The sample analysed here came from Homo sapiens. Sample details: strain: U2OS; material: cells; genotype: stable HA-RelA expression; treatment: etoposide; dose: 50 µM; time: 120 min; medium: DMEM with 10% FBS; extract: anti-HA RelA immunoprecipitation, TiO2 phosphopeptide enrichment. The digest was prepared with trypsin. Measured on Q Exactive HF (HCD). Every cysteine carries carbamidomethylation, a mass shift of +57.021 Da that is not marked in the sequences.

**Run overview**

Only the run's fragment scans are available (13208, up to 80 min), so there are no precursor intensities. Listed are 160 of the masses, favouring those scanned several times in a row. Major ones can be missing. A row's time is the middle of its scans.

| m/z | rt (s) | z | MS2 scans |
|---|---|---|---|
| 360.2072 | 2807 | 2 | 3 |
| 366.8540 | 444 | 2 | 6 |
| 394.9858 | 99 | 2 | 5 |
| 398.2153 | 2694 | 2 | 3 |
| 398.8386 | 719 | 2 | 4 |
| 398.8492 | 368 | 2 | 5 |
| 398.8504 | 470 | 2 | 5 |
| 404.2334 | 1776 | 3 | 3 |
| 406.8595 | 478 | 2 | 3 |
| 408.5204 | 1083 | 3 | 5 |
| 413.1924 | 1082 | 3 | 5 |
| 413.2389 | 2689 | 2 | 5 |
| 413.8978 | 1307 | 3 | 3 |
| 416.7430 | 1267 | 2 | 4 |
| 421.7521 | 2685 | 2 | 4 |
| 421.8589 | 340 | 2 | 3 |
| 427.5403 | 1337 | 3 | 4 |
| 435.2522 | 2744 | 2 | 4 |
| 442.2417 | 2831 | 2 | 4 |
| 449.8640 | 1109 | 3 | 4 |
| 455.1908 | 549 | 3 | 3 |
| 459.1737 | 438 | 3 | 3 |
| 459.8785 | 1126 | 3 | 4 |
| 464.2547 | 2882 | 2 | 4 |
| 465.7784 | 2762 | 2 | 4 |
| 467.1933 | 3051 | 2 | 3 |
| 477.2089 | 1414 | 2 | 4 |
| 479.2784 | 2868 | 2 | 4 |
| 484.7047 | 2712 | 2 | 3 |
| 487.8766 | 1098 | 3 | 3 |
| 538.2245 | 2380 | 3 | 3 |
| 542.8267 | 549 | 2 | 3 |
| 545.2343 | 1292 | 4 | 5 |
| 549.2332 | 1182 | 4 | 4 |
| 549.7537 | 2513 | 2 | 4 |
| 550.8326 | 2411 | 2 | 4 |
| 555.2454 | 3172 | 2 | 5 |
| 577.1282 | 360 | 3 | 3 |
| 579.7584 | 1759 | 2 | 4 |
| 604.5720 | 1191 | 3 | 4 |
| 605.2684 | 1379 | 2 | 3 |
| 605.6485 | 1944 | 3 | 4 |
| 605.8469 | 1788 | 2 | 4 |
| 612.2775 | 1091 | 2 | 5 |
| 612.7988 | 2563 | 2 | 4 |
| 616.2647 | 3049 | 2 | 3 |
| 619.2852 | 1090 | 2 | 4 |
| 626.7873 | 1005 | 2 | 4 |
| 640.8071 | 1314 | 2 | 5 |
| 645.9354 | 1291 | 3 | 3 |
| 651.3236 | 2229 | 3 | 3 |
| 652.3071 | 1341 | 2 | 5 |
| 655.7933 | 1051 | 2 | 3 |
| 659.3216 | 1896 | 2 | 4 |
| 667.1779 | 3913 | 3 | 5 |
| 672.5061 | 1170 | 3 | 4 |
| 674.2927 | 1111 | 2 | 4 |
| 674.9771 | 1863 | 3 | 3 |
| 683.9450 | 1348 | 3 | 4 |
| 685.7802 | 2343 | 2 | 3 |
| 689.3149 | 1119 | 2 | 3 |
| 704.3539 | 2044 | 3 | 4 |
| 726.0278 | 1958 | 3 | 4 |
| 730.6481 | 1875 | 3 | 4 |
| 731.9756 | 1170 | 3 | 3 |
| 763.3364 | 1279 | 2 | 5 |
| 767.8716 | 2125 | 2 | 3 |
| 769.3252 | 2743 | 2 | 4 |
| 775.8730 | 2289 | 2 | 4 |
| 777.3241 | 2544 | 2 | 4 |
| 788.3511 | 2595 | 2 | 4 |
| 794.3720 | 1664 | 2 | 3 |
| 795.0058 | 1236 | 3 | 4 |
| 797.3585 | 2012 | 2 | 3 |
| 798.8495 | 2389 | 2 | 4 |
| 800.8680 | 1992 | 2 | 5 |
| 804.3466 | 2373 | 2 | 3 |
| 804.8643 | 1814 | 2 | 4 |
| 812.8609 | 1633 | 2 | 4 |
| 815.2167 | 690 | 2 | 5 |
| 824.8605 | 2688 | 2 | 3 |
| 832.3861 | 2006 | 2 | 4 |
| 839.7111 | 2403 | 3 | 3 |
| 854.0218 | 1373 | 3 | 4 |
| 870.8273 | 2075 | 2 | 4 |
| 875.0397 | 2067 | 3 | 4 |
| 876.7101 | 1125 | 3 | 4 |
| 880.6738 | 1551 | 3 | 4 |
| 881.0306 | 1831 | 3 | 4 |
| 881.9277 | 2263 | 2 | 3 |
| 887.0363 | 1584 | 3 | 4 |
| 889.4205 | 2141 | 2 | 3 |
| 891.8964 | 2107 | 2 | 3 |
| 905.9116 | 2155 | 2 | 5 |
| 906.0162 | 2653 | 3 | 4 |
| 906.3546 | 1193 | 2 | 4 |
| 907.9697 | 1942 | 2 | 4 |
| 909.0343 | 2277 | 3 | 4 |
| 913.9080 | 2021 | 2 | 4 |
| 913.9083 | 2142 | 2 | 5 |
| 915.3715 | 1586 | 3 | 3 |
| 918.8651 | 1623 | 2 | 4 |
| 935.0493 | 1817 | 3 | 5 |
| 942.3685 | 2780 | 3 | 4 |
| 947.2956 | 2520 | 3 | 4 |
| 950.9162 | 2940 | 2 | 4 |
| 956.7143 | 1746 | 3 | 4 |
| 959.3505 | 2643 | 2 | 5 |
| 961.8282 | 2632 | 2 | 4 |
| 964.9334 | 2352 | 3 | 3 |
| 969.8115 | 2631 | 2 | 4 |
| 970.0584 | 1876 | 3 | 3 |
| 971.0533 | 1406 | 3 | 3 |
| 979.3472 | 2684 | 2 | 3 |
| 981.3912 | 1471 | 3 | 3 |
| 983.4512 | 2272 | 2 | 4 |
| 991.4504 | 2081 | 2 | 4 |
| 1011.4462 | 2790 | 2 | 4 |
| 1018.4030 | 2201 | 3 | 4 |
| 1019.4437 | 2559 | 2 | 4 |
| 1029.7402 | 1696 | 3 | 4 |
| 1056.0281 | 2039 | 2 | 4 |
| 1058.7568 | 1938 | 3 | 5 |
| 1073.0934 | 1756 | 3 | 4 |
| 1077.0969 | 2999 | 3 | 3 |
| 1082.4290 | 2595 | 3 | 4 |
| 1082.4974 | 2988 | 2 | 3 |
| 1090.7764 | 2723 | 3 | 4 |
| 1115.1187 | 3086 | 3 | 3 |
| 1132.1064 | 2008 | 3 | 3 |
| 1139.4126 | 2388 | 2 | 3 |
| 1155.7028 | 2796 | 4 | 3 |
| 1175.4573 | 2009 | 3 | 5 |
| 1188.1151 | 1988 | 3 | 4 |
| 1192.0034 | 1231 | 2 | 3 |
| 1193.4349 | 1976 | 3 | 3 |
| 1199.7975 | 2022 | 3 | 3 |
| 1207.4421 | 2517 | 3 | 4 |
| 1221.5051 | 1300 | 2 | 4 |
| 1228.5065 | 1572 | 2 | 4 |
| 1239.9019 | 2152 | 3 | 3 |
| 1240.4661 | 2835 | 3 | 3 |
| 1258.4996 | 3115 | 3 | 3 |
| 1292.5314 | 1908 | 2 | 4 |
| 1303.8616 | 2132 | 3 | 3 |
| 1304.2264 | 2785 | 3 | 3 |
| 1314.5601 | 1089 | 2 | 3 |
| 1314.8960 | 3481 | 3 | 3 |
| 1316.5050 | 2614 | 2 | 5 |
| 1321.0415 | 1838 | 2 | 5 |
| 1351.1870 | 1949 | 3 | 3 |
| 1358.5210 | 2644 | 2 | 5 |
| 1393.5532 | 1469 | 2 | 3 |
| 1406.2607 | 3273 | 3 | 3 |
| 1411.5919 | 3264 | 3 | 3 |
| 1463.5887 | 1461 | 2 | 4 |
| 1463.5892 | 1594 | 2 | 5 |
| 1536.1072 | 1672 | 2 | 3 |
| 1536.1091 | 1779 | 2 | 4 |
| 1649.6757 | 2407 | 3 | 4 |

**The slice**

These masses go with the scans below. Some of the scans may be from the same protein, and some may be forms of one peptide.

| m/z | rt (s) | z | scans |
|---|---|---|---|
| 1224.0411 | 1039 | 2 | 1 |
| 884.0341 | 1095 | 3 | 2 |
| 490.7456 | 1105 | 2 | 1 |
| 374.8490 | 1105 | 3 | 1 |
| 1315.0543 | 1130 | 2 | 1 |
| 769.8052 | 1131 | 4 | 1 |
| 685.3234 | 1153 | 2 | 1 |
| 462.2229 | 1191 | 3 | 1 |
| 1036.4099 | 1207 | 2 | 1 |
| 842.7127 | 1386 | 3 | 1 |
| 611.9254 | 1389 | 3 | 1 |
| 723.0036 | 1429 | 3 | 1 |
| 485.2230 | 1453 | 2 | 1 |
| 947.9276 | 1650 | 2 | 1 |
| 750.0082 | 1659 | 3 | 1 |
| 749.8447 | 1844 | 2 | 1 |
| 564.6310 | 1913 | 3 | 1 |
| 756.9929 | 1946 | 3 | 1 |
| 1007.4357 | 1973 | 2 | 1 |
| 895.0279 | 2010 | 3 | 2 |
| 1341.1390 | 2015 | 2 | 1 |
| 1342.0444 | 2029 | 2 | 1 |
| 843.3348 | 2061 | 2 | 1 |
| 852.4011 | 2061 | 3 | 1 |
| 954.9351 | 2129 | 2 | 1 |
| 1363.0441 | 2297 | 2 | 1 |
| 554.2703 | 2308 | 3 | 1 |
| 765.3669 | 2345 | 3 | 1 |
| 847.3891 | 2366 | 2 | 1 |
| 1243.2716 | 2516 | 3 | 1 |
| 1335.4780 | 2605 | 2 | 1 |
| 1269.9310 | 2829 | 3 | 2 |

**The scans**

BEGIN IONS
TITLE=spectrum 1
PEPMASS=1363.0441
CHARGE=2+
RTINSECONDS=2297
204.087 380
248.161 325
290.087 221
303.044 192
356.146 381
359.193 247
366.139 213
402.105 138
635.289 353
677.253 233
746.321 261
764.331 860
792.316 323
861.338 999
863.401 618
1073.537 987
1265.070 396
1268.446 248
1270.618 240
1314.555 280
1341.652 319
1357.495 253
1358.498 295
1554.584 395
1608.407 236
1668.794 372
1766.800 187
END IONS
Explained peaks: 861.338 [b8-H3PO4+]; 1073.537 [y9+]; 764.331 [y6+]; 863.401 [y7+]; 1554.584 [b14-H3PO4+]; 356.146 [internal PEE]; 1668.794 [y15-H3PO4+]; 635.289 [y5+]; 248.161 [y2+]; 792.316 [b7+]; 1341.652 [y12-H3PO4+]; 1358.498 [b12+ 13C]; 746.321 [y6-H2O+]; 1357.495 [b12+]; 1268.446 [b11-H2O+]; 359.193 [y3-H2O+]; 1270.618 [y11-H3PO4+]
Possible peptides:
  (+42.01)-AAPEEHDS(+79.97)PTEAS(+79.97)QPIVEEEETK (fairly confident)
Source protein: Probable ATP-dependent RNA helicase DDX47 (DDX47, Q9H0S4)

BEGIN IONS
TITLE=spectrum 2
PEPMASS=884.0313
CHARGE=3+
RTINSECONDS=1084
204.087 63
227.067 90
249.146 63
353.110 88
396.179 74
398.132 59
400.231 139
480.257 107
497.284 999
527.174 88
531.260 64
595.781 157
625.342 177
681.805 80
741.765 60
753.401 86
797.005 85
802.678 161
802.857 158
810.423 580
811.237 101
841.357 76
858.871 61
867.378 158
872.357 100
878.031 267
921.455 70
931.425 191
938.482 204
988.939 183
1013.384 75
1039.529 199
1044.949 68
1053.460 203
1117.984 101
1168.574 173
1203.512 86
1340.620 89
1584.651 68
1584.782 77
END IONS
Explained peaks: 497.284 [y4+]; 810.423 [y7+]; 878.031 [p-H2O+++]; 938.482 [y8+]; 1053.460 [y18++]; 1039.529 [y9+]; 931.425 [y16++]; 988.939 [y17++]; 625.342 [y5+]; 1168.574 [y10+]; 802.678 [y21+++]; 867.378 [y15++]; 802.857 [y14++]; 400.231 [y3+]; 480.257 [y4-NH3+]; 1117.984 [y19++]; 227.067 [b2-H2O+]; 527.174 [b5-H2O+]; 1203.512 [y21++]; 753.401 [y6+]; 681.805 [y12++]; 1013.384 [b18++]; 921.455 [y8-NH3+]; 1044.949 [y18-NH3++]; 249.146 [y4++]; 858.871 [y15-NH3++]; 741.765 [b13++]; 398.132 [b4-H2O+]
Possible peptides:
  EDGNEEDKENQGDETQGQQPPQR, carrying a sodium ion in place of a proton (+21.982 Da) at an undetermined site (fairly confident)
Source protein: Y-box-binding protein 1 (YBX1, P67809)

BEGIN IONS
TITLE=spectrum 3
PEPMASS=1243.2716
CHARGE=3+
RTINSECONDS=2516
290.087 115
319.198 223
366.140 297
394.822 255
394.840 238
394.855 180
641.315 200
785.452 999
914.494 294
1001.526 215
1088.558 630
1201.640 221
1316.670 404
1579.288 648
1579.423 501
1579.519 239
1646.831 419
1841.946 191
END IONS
Explained peaks: 785.452 [y7+]; 1088.558 [y10+]; 1316.670 [y12+]; 914.494 [y8+]; 319.198 [y3+]; 1201.640 [y11+]; 1001.526 [y9+]; 641.315 [internal PVSELD]; 1841.946 [y17+]
Possible peptides:
  LVSPPASAAASSPSSSPS(+79.97)PQPVSELDLSSEPQQLTAK (doubtful)
  LVSPPASAAASSPSSS(+79.97)PSPQPVSELDLSSEPQQLTAK (doubtful)
  LVSPPASAAASS(+79.97)PSSSPSPQPVSELDLSSEPQQLTAK (doubtful)
  LVS(+79.97)PPASAAASSPSSSPSPQPVSELDLSSEPQQLTAK (doubtful)
Source protein: Isoform 2 of Protein LSM14 homolog B (LSM14B, Q9BX40-2) (or a close relative), if the peptide is right

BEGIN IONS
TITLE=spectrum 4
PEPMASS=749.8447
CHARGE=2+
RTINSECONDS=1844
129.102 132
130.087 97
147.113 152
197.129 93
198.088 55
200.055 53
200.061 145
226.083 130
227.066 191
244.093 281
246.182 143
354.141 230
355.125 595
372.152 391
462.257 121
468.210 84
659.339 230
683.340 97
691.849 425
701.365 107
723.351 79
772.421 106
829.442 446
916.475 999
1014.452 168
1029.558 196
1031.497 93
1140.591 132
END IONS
Explained peaks: 916.475 [y9-H3PO4+]; 355.125 [b3-NH3+]; 829.442 [y8-H3PO4+]; 372.152 [b3+]; 244.093 [b2+]; 354.141 [b3-H2O+]; 659.339 [y6-H3PO4+]; 1029.558 [y10-H3PO4+]; 227.066 [b2-NH3+]; 1014.452 [y9+]; 147.113 [y1+]; 246.182 [y2+]; 129.102 [y1-H2O+]; 226.083 [b2-H2O+]; 462.257 [y4+]; 772.421 [y7-H3PO4+]; 130.087 [y1-NH3+]; 468.210 [b4-NH3+]
Possible peptides:
  QDQISGLS(+79.97)QSEVK (fairly confident)
Source protein: Protein SCAF11 (SCAF11, Q99590)

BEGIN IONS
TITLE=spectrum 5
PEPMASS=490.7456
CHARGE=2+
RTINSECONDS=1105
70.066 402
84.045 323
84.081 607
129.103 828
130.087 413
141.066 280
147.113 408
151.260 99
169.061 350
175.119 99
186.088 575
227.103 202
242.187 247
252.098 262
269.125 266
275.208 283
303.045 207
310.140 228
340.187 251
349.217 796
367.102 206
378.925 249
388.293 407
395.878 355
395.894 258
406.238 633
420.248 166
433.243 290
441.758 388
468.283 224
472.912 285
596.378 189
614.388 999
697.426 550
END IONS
Explained peaks: 614.388 [y5+]; 129.103 [y1-H2O+]; 349.217 [y6-H3PO4++]; 406.238 [y7-H3PO4++]; 84.081 [imm(K-NH3)]; 186.088 [b2+]; 697.426 [y6-H3PO4+]; 130.087 [y1-NH3+]; 147.113 [y1+]; 388.293 [y3+]; 70.066 [imm(P)]; 441.758 [p-H3PO4++]; 169.061 [b2-NH3+]; 84.045 [imm(E-H2O)]; 275.208 [y2+]; 269.125 [b3-H3PO4+]; 340.187 [internal PEL]; 242.187 [internal LK]; 468.283 [internal PELK]; 367.102 [b3+]; 227.103 [internal PE]; 596.378 [y5-H2O+]
Possible peptides:
  ANT(+79.97)PELKK (confident)
Source protein: Protein ECT2 (ECT2, Q9H8V3)

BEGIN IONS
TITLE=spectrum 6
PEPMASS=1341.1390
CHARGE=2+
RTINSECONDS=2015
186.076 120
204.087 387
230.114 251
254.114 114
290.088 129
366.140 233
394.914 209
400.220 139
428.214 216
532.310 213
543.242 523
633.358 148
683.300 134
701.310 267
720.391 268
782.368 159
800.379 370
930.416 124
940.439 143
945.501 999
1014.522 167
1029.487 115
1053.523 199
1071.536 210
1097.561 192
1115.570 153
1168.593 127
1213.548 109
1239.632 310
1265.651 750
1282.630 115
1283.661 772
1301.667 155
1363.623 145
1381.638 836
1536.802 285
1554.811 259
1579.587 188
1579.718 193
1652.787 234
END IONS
Explained peaks: 945.501 [y9+]; 1381.638 [y13+]; 1283.661 [y13-H3PO4+]; 543.242 [internal PSSGVD]; 720.391 [y7+]; 1554.811 [y16-H3PO4+]; 230.114 [b2+]; 1652.787 [y16+]; 428.214 [internal PSSGV]; 532.310 [y5+]; 1014.522 [y10-H3PO4+]; 1115.570 [y11-H3PO4+]; 633.358 [y6+]; 1363.623 [y13-H2O+]; 930.416 [b10+]; 1029.487 [b11+]; 1282.630 [b14-H2O+]; 1213.548 [y11+]
Possible peptides:
  TQPSSGVDSAVGTLPATS(+79.97)PQSTSVQAK (fairly confident)
Source protein: Treacle protein (TCOF1, Q13428)

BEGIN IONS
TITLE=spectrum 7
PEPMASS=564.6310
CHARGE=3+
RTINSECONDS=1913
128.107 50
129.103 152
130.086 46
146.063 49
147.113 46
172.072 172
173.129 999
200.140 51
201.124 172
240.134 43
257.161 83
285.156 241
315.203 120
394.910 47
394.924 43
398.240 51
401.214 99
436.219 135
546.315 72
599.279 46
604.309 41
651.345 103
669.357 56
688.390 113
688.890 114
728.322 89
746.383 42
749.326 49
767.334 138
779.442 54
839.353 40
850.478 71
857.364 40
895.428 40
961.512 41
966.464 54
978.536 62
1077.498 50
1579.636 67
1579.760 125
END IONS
Explained peaks: 173.129 [a2+]; 285.156 [internal LGN]; 172.072 [internal GN]; 201.124 [b2+]; 129.103 [y1-H2O+]; 767.334 [y7+]; 315.203 [y3+]; 669.357 [y7-H3PO4+]; 779.442 [b8-H2O+]; 966.464 [y9+]; 398.240 [internal LGNI]; 200.140 [y2-H2O+]; 1077.498 [y10-NH3+]; 749.326 [y7-H2O+]; 147.113 [y1+]; 130.086 [y1-NH3+]; 240.134 [b3-H2O+]; 746.383 [y14++]; 604.309 [y11++]; 895.428 [y8+]
Possible peptides:
  SLGNILQAKPTSS(+79.97)PAK (leaning)
  SLGNILQAKPTS(+79.97)SPAK (doubtful)
Source protein: Treacle protein (TCOF1, Q13428)

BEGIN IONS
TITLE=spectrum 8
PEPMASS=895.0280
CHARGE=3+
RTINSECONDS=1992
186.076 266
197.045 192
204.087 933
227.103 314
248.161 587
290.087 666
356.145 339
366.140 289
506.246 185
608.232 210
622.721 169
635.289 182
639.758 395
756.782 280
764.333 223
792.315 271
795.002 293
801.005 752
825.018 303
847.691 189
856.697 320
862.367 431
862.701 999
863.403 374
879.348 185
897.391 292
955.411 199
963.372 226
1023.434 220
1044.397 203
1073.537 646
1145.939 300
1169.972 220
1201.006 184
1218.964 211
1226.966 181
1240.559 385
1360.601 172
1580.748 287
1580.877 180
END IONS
Compared with scan 1, the neutral mass is about 42.01 Da lighter. Shared peaks include scan 1's y2+, y6+, y7+ and y9+.
Explained peaks: 862.701 [p-H3PO4+++ 13C]; 1073.537 [y9+]; 248.161 [y2+]; 862.367 [p-H3PO4+++]; 863.403 [y7+]; 356.145 [internal PEE]; 756.782 [b14-H3PO4++]; 764.333 [y6+]; 608.232 [internal PEEHD]; 506.246 [y4+]
Possible peptides:
  AAPEEHDS(+79.97)PTEAS(+79.97)QPIVEEEETK (leaning)
  AAPEEHDS(+79.97)PT(+79.97)EASQPIVEEEETK (doubtful)
Source protein: Probable ATP-dependent RNA helicase DDX47 (DDX47, Q9H0S4)

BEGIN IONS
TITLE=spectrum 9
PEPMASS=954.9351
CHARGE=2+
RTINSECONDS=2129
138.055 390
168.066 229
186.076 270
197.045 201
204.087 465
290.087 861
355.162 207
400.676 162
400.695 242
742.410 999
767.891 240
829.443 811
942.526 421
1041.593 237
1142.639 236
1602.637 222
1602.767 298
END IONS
Explained peaks: 742.410 [y6+]; 829.443 [y7+]; 942.526 [y8+]; 1041.593 [y9+]; 1142.639 [y10+]; 355.162 [internal PQE]
Possible peptides:
  AS(+79.97)PNSDDTVLSPQELQK (tentative)
  ASPNS(+79.97)DDTVLSPQELQK (doubtful)
Source protein: Armadillo repeat-containing X-linked protein 3 (ARMCX3, Q9UH62)

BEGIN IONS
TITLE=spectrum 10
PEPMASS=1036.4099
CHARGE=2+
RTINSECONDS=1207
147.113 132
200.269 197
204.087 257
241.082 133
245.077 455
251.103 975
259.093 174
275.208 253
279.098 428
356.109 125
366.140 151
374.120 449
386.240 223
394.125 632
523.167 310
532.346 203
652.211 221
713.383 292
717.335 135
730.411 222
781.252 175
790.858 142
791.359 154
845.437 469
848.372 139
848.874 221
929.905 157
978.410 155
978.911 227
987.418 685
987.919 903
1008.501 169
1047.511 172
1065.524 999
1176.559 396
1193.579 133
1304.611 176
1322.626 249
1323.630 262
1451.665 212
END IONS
Explained peaks: 1065.524 [y9-H3PO4+]; 251.103 [a2+]; 987.919 [p-H3PO4++ 13C]; 987.418 [p-H3PO4++]; 394.125 [b3+]; 845.437 [y7-H3PO4+]; 245.077 [internal DE]; 374.120 [internal DEE]; 279.098 [b2+]; 523.167 [b4+]; 1323.630 [y11-H3PO4+ 13C]; 275.208 [y2+]; 1322.626 [y11-H3PO4+]; 386.240 [y3-H2O+]; 730.411 [y6-H3PO4+]; 848.874 [y14-H3PO4++ 13C]; 652.211 [b5+]; 1451.665 [y12-H3PO4+]; 532.346 [y4+]; 781.252 [b6+]; 259.093 [internal EE]; 1008.501 [y8-H3PO4+]; 929.905 [y15-H3PO4++]; 791.359 [y13-H3PO4++ 13C]; 790.858 [y13-H3PO4++]; 848.372 [y14-H3PO4++]; 241.082 [internal EE-H2O]; 1193.579 [y10-H3PO4+]; 147.113 [y1+]; 356.109 [internal DEE-H2O]
Possible peptides:
  DYDEEEQGYDS(+79.97)EKEKK (confident)
Source protein: Serine/arginine-rich splicing factor 11 (SRSF11, Q05519)

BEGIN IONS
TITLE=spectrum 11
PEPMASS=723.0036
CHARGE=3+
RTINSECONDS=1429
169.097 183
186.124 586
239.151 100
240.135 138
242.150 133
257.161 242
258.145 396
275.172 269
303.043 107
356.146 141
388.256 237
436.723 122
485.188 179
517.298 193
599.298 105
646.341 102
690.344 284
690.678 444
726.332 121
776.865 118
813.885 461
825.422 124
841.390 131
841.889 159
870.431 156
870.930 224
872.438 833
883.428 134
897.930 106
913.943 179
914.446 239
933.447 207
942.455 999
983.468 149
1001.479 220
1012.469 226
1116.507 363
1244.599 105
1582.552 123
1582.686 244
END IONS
Explained peaks: 942.455 [y18-H3PO4++]; 872.438 [y7+]; 186.124 [b2+]; 813.885 [y15-H3PO4++]; 690.678 [p-H3PO4+++ 13C]; 258.145 [y2-NH3+]; 1116.507 [y9+]; 690.344 [p-H3PO4+++]; 275.172 [y2+]; 257.161 [y2-H2O+]; 914.446 [y17-H3PO4++ 13C]; 388.256 [y3+]; 870.930 [y16-H3PO4++ 13C]; 1001.479 [y8+]; 517.298 [y4+]; 169.097 [b2-NH3+]; 485.188 [internal EPEE]; 913.943 [y17-H3PO4++]; 841.889 [b17-H3PO4++ 13C]; 870.431 [y16-H3PO4++]; 983.468 [y8-H2O+]; 356.146 [internal EPE]; 242.150 [internal LQ]; 841.390 [b17-H3PO4++]; 825.422 [b10-H3PO4+]; 436.723 [y7++]; 726.332 [internal PEEELQ]; 776.865 [b16-H3PO4++]; 897.930 [b18-H3PO4++]; 599.298 [b13-H3PO4++]; 1244.599 [y10+]; 646.341 [y5+]
Possible peptides:
  GKGSLGS(+79.97)QGAKDEPEEELQK (confident)
Source protein: Treacle protein (TCOF1, Q13428)

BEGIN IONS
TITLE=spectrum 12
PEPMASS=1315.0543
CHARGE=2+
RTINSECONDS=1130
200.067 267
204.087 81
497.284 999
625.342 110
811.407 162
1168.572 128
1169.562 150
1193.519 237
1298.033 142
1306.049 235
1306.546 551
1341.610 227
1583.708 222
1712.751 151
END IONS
Explained peaks: 497.284 [y4+]; 1306.546 [p-NH3++]; 1306.049 [p-H2O++]; 1341.610 [y12+]; 1583.708 [y14+]; 811.407 [y7+]; 1712.751 [y15+]; 1169.562 [y10+]; 625.342 [y5+]
Possible peptides:
  EDGNEEDKENQGDETQGQ(+0.98)QPPQR (leaning)
  EDGNEEDKENQGDETQGQQ(+0.98)PPQR (doubtful)
Source protein: Y-box-binding protein 1 (YBX1, P67809), if the peptide is right

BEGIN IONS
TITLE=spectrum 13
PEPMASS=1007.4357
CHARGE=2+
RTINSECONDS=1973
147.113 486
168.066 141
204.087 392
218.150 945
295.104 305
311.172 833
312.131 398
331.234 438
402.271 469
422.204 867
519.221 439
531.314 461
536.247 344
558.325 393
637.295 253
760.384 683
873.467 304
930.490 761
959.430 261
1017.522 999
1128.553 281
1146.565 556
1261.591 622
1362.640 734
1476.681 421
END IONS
Explained peaks: 1017.522 [y10+]; 218.150 [y2+]; 930.490 [y9+]; 1362.640 [y13+]; 760.384 [y7+]; 1261.591 [y12+]; 1146.565 [y11+]; 147.113 [y1+]; 402.271 [y4+]; 531.314 [y5+]; 331.234 [y3+]; 1476.681 [y14+]; 873.467 [y8+]; 1128.553 [y11-H2O+]
Possible peptides:
  ELS(+79.97)QNTDESGLNDEAIAK (confident)
Source protein: Replication factor C subunit 1 (RFC1, P35251)

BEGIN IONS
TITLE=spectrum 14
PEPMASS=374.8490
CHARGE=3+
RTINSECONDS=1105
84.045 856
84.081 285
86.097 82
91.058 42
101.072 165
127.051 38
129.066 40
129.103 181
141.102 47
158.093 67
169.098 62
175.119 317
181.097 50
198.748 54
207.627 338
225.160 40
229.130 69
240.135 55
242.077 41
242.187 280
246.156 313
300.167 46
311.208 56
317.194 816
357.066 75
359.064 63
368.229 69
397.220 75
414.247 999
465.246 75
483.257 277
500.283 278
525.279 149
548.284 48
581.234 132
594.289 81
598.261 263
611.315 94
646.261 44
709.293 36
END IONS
Explained peaks: 414.247 [y4+]; 84.045 [imm(Q-NH3)]; 317.194 [y3+]; 207.627 [y4++]; 175.119 [y1+]; 246.156 [y2+]; 84.081 [imm(K-NH3)]; 242.187 [b2+]; 483.257 [b5-H3PO4+]; 101.072 [imm(Q)]; 525.279 [y5-NH3+]; 581.234 [b5+]; 611.315 [b6-H3PO4+]; 86.097 [imm(L/I)]; 397.220 [y4-NH3+]; 229.130 [y2-NH3+]; 368.229 [b4-H3PO4+]; 158.093 [y1-NH3+]; 169.098 [internal PA]; 311.208 [b3-H3PO4+]; 240.135 [internal PAA]; 141.102 [internal PA-CO]; 300.167 [y3-NH3+]; 225.160 [b2-NH3+]; 709.293 [b6+]
Possible peptides:
  KLS(+79.97)GDQPAAR (confident)
Source protein: Treacle protein (TCOF1, Q13428)

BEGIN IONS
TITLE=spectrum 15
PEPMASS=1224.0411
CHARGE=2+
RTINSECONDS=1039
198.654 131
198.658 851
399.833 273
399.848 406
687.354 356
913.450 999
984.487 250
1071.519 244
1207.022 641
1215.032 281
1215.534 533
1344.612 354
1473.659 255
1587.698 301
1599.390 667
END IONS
Explained peaks: 913.450 [y8+]; 1215.534 [p-NH3++]; 687.354 [y6+]; 1344.612 [y13+]; 1587.698 [y15+]; 1215.032 [p-H2O++]; 1473.659 [y14+]; 984.487 [y9+]; 1071.519 [y10+]
Possible peptides:
  QNSESGEKNEGSESAPEGQAQQR (fairly confident)
Source protein: Y-box-binding protein 1 (YBX1, P67809)

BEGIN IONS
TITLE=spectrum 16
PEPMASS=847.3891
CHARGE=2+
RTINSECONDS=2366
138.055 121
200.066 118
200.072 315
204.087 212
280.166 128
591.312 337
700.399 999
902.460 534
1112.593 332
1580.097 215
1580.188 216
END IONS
Explained peaks: 700.399 [y6+]; 902.460 [y8+]; 591.312 [y11-H3PO4++]; 1112.593 [y10+]
Possible peptides:
  TEPSS(+79.97)PLSDPSDIIR (leaning)
  TEPS(+79.97)SPLSDPSDIIR (doubtful)
Source protein: Zinc finger and BTB domain-containing protein 21 (ZBTB21, Q9ULJ3)

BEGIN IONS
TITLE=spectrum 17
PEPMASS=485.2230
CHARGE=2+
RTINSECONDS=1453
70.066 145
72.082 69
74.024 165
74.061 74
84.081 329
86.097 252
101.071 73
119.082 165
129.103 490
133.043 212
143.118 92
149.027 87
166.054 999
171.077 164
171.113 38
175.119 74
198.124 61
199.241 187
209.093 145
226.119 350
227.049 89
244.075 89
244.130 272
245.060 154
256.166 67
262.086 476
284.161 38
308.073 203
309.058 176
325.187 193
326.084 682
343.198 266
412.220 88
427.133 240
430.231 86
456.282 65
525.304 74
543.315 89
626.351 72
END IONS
Explained peaks: no ion series assigned
Possible peptides: unknown

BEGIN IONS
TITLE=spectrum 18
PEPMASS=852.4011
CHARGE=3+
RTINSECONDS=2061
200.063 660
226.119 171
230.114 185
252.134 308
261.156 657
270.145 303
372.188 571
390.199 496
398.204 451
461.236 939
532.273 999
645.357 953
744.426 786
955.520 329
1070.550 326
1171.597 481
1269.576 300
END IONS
Explained peaks: 532.273 [y5+]; 645.357 [y6+]; 461.236 [y4+]; 744.426 [y7+]; 261.156 [y2+]; 372.188 [y3-H2O+]; 390.199 [y3+]; 1171.597 [y11-H3PO4+]; 398.204 [internal PATQ]; 955.520 [y9-H3PO4+]; 1070.550 [y10-H3PO4+]; 270.145 [a3+]; 1269.576 [y11+]; 230.114 [internal TQ]
Possible peptides:
  EAPATQASSTTQLTDT(+79.97)QVLAAENK (fairly confident)
Source protein: Melanoma-associated antigen D2 (MAGED2, Q9UNF1)

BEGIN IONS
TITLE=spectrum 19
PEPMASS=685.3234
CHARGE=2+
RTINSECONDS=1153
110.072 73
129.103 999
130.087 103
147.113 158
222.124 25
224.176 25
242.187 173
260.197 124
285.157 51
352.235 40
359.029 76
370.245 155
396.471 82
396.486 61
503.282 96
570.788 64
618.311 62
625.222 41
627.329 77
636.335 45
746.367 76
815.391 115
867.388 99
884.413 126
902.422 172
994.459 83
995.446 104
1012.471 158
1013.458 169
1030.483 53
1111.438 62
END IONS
Explained peaks: 129.103 [y1-H2O+]; 242.187 [b2+]; 902.422 [y8-H3PO4+]; 147.113 [y1+]; 1012.471 [b9-H3PO4+]; 370.245 [b3+]; 260.197 [y2+]; 815.391 [y7-H3PO4+]; 130.087 [y1-NH3+]; 503.282 [y4+]; 746.367 [y6+]; 1111.438 [y9-NH3+]; 618.311 [y5+]; 1030.483 [y9-H3PO4+]; 636.335 [p-H3PO4++]; 352.235 [b3-H2O+]; 224.176 [b2-H2O+]
Possible peptides:
  IKQSS(+79.97)QDNELK (fairly confident)
  IKQS(+79.97)SQDNELK (doubtful)
Source protein: Peptidyl-prolyl cis-trans isomerase G (PPIG, Q13427)

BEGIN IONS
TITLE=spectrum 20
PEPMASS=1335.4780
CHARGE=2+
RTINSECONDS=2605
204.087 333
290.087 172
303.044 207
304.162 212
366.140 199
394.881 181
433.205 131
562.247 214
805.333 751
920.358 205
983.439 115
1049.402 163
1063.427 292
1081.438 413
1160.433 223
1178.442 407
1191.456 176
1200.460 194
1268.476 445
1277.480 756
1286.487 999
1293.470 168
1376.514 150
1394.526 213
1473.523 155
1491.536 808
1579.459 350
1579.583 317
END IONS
Explained peaks: no ion series assigned
Possible peptides: no peptide assigned

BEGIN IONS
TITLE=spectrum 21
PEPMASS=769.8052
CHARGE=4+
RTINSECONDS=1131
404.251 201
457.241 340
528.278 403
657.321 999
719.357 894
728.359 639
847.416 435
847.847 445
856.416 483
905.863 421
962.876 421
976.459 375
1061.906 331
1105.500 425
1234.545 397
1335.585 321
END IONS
Explained peaks: 657.321 [b6+]; 719.357 [y6+]; 728.359 [b7+]; 856.416 [b8+]; 847.847 [y14++]; 847.416 [y7+]; 1105.500 [y9+]; 962.876 [y16++]; 528.278 [b5+]; 1234.545 [y10+]; 976.459 [y8+]; 457.241 [b4+]; 1061.906 [y18-H3PO4++]; 1335.585 [y11+]; 404.251 [y3+]
Possible peptides:
  KAQEAEAQS(+79.97)EDDDEDTEEEQGEEKEK (confident)
Source protein: Nucleolar MIF4G domain-containing protein 1 (NOM1, Q5C9Z4)

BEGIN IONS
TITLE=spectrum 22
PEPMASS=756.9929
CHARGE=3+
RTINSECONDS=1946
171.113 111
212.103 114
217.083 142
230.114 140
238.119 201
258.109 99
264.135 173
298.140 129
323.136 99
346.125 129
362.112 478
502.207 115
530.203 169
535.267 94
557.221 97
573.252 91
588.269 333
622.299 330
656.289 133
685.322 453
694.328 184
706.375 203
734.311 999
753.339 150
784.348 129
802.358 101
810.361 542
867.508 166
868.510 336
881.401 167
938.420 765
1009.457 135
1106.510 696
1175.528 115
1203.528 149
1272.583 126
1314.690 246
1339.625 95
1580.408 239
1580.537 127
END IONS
Explained peaks: 734.311 [y15++]; 938.420 [y10+]; 1106.510 [y12+]; 810.361 [y8+]; 362.112 [internal PPS(+79.97)]; 685.322 [y15-H3PO4++]; 588.269 [y13-H3PO4++]; 622.299 [y6+]; 530.203 [internal PPS(+79.97)PA]; 881.401 [y9+]; 753.339 [y7+]; 217.083 [internal SE]; 230.114 [internal QT]; 1009.457 [y11+]; 656.289 [b6-H2O+]; 784.348 [b7-H2O+]; 298.140 [b3-H2O+]; 346.125 [internal SEE]; 1272.583 [y14-H3PO4+]; 1175.528 [y13-H3PO4+]; 212.103 [internal QT-H2O]; 802.358 [b7+]; 258.109 [internal EQ]; 535.267 [y5+]; 573.252 [b5+]
Possible peptides:
  VSEEQTQPPS(+79.97)PAGAGMSTAMGR (confident)
Source protein: Gamma-interferon-inducible protein 16 (IFI16, Q16666)

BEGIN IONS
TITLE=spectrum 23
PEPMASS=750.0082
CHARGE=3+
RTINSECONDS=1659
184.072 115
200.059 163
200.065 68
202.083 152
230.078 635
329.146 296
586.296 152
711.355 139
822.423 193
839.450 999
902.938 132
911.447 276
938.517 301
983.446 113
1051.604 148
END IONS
Explained peaks: 839.450 [y8+]; 230.078 [b2+]; 938.517 [y9+]; 329.146 [b3+]; 911.447 [y19-H3PO4++]; 822.423 [y8-NH3+]; 202.083 [a2+]; 586.296 [y6+]; 1051.604 [y10+]
Possible peptides:
  NDVGGGGSES(+79.97)QELVPRPGGNNK (tentative)
  NDVGGGGS(+79.97)ESQELVPRPGGNNK (tentative)
Source protein: Smad nuclear-interacting protein 1 (SNIP1, Q8TAD8)

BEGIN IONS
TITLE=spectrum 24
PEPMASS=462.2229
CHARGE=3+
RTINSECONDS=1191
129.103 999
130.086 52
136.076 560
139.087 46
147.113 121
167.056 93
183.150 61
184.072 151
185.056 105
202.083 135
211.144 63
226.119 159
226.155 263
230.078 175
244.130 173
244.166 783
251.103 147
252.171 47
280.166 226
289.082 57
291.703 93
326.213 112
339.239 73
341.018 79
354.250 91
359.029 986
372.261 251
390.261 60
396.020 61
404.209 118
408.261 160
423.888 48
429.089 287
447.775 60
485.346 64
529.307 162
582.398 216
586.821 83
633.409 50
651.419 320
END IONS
Explained peaks: 129.103 [y1-H2O+]; 244.166 [y2+]; 136.076 [imm(Y)]; 651.419 [y6-H3PO4+]; 226.155 [y2-H2O+]; 372.261 [y3+]; 582.398 [y5+]; 230.078 [b2+]; 244.130 [internal DK]; 529.307 [y9-H3PO4++]; 202.083 [a2+]; 147.113 [y1+]; 326.213 [y6-H3PO4++]; 291.703 [y5++]; 354.250 [y3-H2O+]; 586.821 [y10-H3PO4++]; 339.239 [internal PIK]; 485.346 [y4+]; 211.144 [internal PI]; 183.150 [internal PI-CO]; 390.261 [y7-H3PO4++]; 447.775 [y8-H3PO4++]; 130.086 [y1-NH3+]
Possible peptides:
  NDYDKS(+79.97)PIKPK (confident)
Source protein: FERM domain-containing protein 4A (FRMD4A, Q9P2Q2)

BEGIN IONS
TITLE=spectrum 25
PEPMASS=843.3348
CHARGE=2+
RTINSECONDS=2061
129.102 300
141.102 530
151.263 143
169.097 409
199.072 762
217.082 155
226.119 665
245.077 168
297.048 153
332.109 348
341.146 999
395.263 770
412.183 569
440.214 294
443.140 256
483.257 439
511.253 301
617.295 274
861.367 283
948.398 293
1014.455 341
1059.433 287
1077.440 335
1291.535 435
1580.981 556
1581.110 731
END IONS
Explained peaks: 341.146 [internal PQD]; 412.183 [b4+]; 141.102 [a2+]; 483.257 [a5+]; 1291.535 [y11-H3PO4+]; 169.097 [b2+]; 332.109 [y3-H3PO4+]; 1014.455 [b9+]; 1077.440 [y9-H3PO4+]; 511.253 [b5+]; 440.214 [internal PQDV]; 948.398 [y8-H3PO4+]; 217.082 [y2-H3PO4+]; 297.048 [y2-H2O+]
Possible peptides:
  APQDVEMKDLEDES(+79.97) (confident)
Source protein: Uncharacterized protein C11orf98 (C11orf98, E9PRG8)

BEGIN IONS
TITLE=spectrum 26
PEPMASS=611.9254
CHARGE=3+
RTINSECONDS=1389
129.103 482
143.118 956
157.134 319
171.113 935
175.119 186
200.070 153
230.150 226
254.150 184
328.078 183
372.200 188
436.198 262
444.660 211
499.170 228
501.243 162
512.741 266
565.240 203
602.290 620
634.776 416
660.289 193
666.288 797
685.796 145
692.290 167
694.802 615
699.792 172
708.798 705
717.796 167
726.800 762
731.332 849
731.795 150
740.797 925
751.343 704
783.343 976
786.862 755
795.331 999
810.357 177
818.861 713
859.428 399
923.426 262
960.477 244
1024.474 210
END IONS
Explained peaks: 795.331 [y6+]; 783.343 [y13-H3PO4++]; 143.118 [a2+]; 171.113 [b2+]; 731.332 [y6-CH4SO+]; 666.288 [y5+]; 726.800 [y12-H3PO4++]; 818.861 [y14-H3PO4++]; 602.290 [y5-CH4SO+]; 634.776 [y10++]; 859.428 [y7-CH4SO+]; 512.741 [y8++]; 436.198 [y3+]; 923.426 [y7+]; 960.477 [y8-CH4SO+]; 230.150 [internal TK]; 1024.474 [y8+]; 565.240 [y4+]; 660.289 [y11-CH4SO++]; 372.200 [y3-CH4SO+]; 175.119 [y1+]; 699.792 [b12++]; 692.290 [y11++]; 501.243 [y4-CH4SO+]
Possible peptides:
  VALS(+79.97)DDETKETENM(+15.99)R (confident)
Source protein: DNA polymerase delta subunit 3 (POLD3, Q15054)

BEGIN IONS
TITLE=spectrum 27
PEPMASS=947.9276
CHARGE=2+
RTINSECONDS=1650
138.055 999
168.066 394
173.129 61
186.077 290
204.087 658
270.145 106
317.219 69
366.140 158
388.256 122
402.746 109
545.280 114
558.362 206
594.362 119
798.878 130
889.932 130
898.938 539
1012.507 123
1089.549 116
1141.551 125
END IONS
Explained peaks: 898.938 [p-H3PO4++]; 558.362 [y6+]; 798.878 [y15-H3PO4++]; 1141.551 [y11+]; 1012.507 [y10+]; 388.256 [y4+]; 270.145 [b3-H3PO4+]; 317.219 [y3+]; 173.129 [a2+]
Possible peptides:
  SLS(+79.97)EEKEDHSDGLAGLK (leaning)
  S(+79.97)LSEEKEDHSDGLAGLK (doubtful)
Source protein: Microtubule-associated serine/threonine-protein kinase 2 (MAST2, Q6P0Q8)

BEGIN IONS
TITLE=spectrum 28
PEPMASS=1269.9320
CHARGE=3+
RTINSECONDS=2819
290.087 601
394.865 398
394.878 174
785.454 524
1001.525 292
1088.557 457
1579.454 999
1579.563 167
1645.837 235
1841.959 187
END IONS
Explained peaks: 785.454 [y7+]; 1088.557 [y10+]; 1001.525 [y9+]; 1645.837 [y15+]; 1841.959 [y17+]
Possible peptides:
  LVSPPASAAASS(+79.97)PSSSPS(+79.97)PQPVSELDLSSEPQQLTAK (doubtful)
  LVSPPASAAASSPSSS(+79.97)PS(+79.97)PQPVSELDLSSEPQQLTAK (doubtful)
  LVSPPASAAASS(+79.97)PSSS(+79.97)PSPQPVSELDLSSEPQQLTAK (doubtful)
  LVS(+79.97)PPASAAASSPSSSPS(+79.97)PQPVSELDLSSEPQQLTAK (doubtful)
Source protein: Isoform 2 of Protein LSM14 homolog B (LSM14B, Q9BX40-2) (or a close relative), if the peptide is right

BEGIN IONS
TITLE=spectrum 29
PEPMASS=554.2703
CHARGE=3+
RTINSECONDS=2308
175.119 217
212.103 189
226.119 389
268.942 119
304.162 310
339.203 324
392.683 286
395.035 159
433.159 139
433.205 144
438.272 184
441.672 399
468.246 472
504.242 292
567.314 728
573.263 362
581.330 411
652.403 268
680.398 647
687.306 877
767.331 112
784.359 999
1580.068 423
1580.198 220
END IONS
Explained peaks: 784.359 [y7-H3PO4+]; 687.306 [y6-H3PO4+]; 567.314 [b5+]; 680.398 [b6+]; 468.246 [internal PQLE]; 581.330 [internal PQLEI]; 441.672 [y7++]; 226.119 [internal PQ]; 573.263 [y5-H3PO4+]; 339.203 [internal PQL]; 304.162 [y2+]; 504.242 [y4+]; 392.683 [y7-H3PO4++]; 652.403 [a6+]; 175.119 [y1+]; 212.103 [internal PN]; 438.272 [b4+]; 433.205 [y3+]; 433.159 [y7-NH3++]
Possible peptides:
  VPQLEIVPNS(+79.97)AEER (confident)
Source protein: Alpha-S1-casein (CSN1S1, P02662, Bos taurus), a common contaminant

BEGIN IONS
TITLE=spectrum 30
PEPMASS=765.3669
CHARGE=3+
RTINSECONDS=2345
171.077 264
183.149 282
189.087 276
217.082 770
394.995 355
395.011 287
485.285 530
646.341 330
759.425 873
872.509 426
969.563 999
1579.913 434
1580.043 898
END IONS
Explained peaks: 969.563 [y8+]; 759.425 [y6+]; 217.082 [b2+]; 485.285 [y8++]; 872.509 [y7+]; 646.341 [y5+]; 189.087 [a2+]
Possible peptides:
  TDSVKT(+79.97)PESEGNPLLEQLEK (tentative)
  TDSVKTPES(+79.97)EGNPLLEQLEK (doubtful)
  TDS(+79.97)VKTPESEGNPLLEQLEK (doubtful)
Source protein: Jun dimerization protein 2 (JDP2, Q8WYK2)

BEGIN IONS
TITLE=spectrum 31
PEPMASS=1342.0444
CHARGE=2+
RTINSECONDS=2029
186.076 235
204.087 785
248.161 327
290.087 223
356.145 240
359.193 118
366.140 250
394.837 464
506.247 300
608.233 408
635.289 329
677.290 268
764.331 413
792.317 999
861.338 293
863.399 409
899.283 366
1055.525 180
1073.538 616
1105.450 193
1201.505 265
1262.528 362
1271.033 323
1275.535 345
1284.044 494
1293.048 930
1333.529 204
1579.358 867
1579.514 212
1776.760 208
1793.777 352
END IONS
Against scan 1, the neutral mass is about 42.00 Da lighter. The peaks in common include scan 1's y2+, y6+, y7+ and y9+.
Explained peaks: 1293.048 [p-H3PO4++]; 1073.538 [y9+]; 764.331 [y6+]; 863.399 [y7+]; 608.233 [internal PEEHD]; 248.161 [y2+]; 506.247 [y4+]; 356.145 [internal PEE]; 1333.529 [p-NH3++]; 1055.525 [y9-H2O+]; 359.193 [y3-H2O+]
Possible peptides:
  AAPEEHDS(+79.97)PTEAS(+79.97)QPIVEEEETK (leaning)
  AAPEEHDS(+79.97)PT(+79.97)EASQPIVEEEETK (doubtful)
  AAPEEHDSPT(+79.97)EAS(+79.97)QPIVEEEETK (doubtful)
Source protein: Probable ATP-dependent RNA helicase DDX47 (DDX47, Q9H0S4)

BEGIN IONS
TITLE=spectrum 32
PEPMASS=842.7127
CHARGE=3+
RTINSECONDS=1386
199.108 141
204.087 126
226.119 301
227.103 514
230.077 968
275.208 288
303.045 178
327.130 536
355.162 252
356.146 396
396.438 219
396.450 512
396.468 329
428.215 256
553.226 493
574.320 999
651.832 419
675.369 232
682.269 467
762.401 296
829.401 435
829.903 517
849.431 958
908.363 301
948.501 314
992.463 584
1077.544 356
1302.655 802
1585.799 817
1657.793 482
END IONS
Explained peaks: 574.320 [y5+]; 230.077 [b2+]; 849.431 [y8+]; 1302.655 [y12+]; 992.463 [y18++]; 327.130 [internal PND]; 829.903 [y15++ 13C]; 227.103 [internal PE]; 553.226 [internal PEPND]; 1657.793 [y15+]; 682.269 [internal PNDPEE]; 829.401 [y15++]; 651.832 [y12++]; 356.146 [internal PEE]; 1077.544 [y10+]; 948.501 [y9+]; 226.119 [internal PQ]; 762.401 [y7+]; 275.208 [y2+]; 428.215 [internal PSDK]; 355.162 [internal EPQ]; 675.369 [y6+]; 199.108 [internal TP]
Possible peptides:
  DNSPEPNDPEEPQEVSSTPSDKK (confident)
Source protein: Sp110 nuclear body protein (SP110, Q9HB58)

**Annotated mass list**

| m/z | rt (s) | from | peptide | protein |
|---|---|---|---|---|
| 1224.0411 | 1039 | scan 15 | QNSESGEKNEGSESAPEGQAQQR | YBX1 |
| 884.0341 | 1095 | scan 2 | EDGNEEDKENQGDETQGQQPPQR with a sodium ion in place of a proton (+21.982 Da); the site is not settled | YBX1 |
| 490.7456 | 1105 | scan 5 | ANT(+79.97)PELKK | ECT2 |
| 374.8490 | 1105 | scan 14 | KLS(+79.97)GDQPAAR | TCOF1 |
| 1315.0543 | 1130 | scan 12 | EDGNEEDKENQGDETQGQ(+0.98)QPPQR (uncertain) | YBX1, if the peptide is right |
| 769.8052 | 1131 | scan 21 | KAQEAEAQS(+79.97)EDDDEDTEEEQGEEKEK | NOM1 |
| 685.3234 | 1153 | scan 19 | IKQSS(+79.97)QDNELK (site uncertain) | PPIG |
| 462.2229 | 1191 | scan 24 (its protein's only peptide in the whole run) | NDYDKS(+79.97)PIKPK | FRMD4A (rests on one peptide) |
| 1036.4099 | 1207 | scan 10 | DYDEEEQGYDS(+79.97)EKEKK | SRSF11 |
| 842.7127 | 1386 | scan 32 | DNSPEPNDPEEPQEVSSTPSDKK | SP110 |
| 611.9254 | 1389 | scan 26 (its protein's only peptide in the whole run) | VALS(+79.97)DDETKETENM(+15.99)R | POLD3 (rests on one peptide) |
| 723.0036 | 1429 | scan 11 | GKGSLGS(+79.97)QGAKDEPEEELQK | TCOF1 |
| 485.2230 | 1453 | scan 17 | unknown | - |
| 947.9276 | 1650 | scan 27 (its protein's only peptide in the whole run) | SLS(+79.97)EEKEDHSDGLAGLK (site uncertain) | MAST2 (rests on one peptide) |
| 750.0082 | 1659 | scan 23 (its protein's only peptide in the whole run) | NDVGGGGSES(+79.97)QELVPRPGGNNK (site uncertain) | SNIP1 (rests on one peptide) |
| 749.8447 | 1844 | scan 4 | QDQISGLS(+79.97)QSEVK | SCAF11 |
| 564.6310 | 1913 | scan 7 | SLGNILQAKPTSS(+79.97)PAK (site uncertain) | TCOF1 |
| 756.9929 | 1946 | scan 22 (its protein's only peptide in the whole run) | VSEEQTQPPS(+79.97)PAGAGMSTAMGR | IFI16 (rests on one peptide) |
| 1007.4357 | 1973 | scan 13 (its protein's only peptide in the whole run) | ELS(+79.97)QNTDESGLNDEAIAK | RFC1 (rests on one peptide) |
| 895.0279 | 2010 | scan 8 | AAPEEHDS(+79.97)PTEAS(+79.97)QPIVEEEETK (site uncertain) | DDX47 |
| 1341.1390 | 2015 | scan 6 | TQPSSGVDSAVGTLPATS(+79.97)PQSTSVQAK | TCOF1 |
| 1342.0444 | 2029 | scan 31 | AAPEEHDS(+79.97)PTEAS(+79.97)QPIVEEEETK (site uncertain) | DDX47 |
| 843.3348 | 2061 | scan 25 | APQDVEMKDLEDES(+79.97) | C11orf98 |
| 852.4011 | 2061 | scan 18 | EAPATQASSTTQLTDT(+79.97)QVLAAENK | MAGED2 |
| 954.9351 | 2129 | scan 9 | AS(+79.97)PNSDDTVLSPQELQK (site uncertain) | ARMCX3 |
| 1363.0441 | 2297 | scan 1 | (+42.01)-AAPEEHDS(+79.97)PTEAS(+79.97)QPIVEEEETK | DDX47 |
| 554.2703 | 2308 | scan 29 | VPQLEIVPNS(+79.97)AEER | CSN1S1 of Bos taurus, a contaminant |
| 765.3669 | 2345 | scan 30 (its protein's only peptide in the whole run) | TDSVKT(+79.97)PESEGNPLLEQLEK (site uncertain) | JDP2 (rests on one peptide) |
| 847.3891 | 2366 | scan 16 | TEPSS(+79.97)PLSDPSDIIR (site uncertain) | ZBTB21 |
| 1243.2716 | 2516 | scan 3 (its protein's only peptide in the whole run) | LVSPPASAAASSPSSSPS(+79.97)PQPVSELDLSSEPQQLTAK (only a guess) | LSM14B (or a close relative), if the peptide is right (rests on one peptide) |
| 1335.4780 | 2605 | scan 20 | unknown | - |
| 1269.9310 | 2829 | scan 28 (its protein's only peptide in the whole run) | LVSPPASAAASS(+79.97)PSSSPS(+79.97)PQPVSELDLSSEPQQLTAK (only a guess) | LSM14B (or a close relative), if the peptide is right (rests on one peptide) |

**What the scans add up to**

- Scans 2 and 15: 2 peptides of Y-box-binding protein 1 (YBX1, P67809). These scans cover residues 163-185 and 257-279 of its 324 residues. Scan 12 may belong here too.
- Scans 6, 7, 11 and 14: 4 peptides of Treacle protein (TCOF1, Q13428). These scans cover residues 571-586, 1094-1120, 1348-1357 and 1404-1423 of its 1488 residues.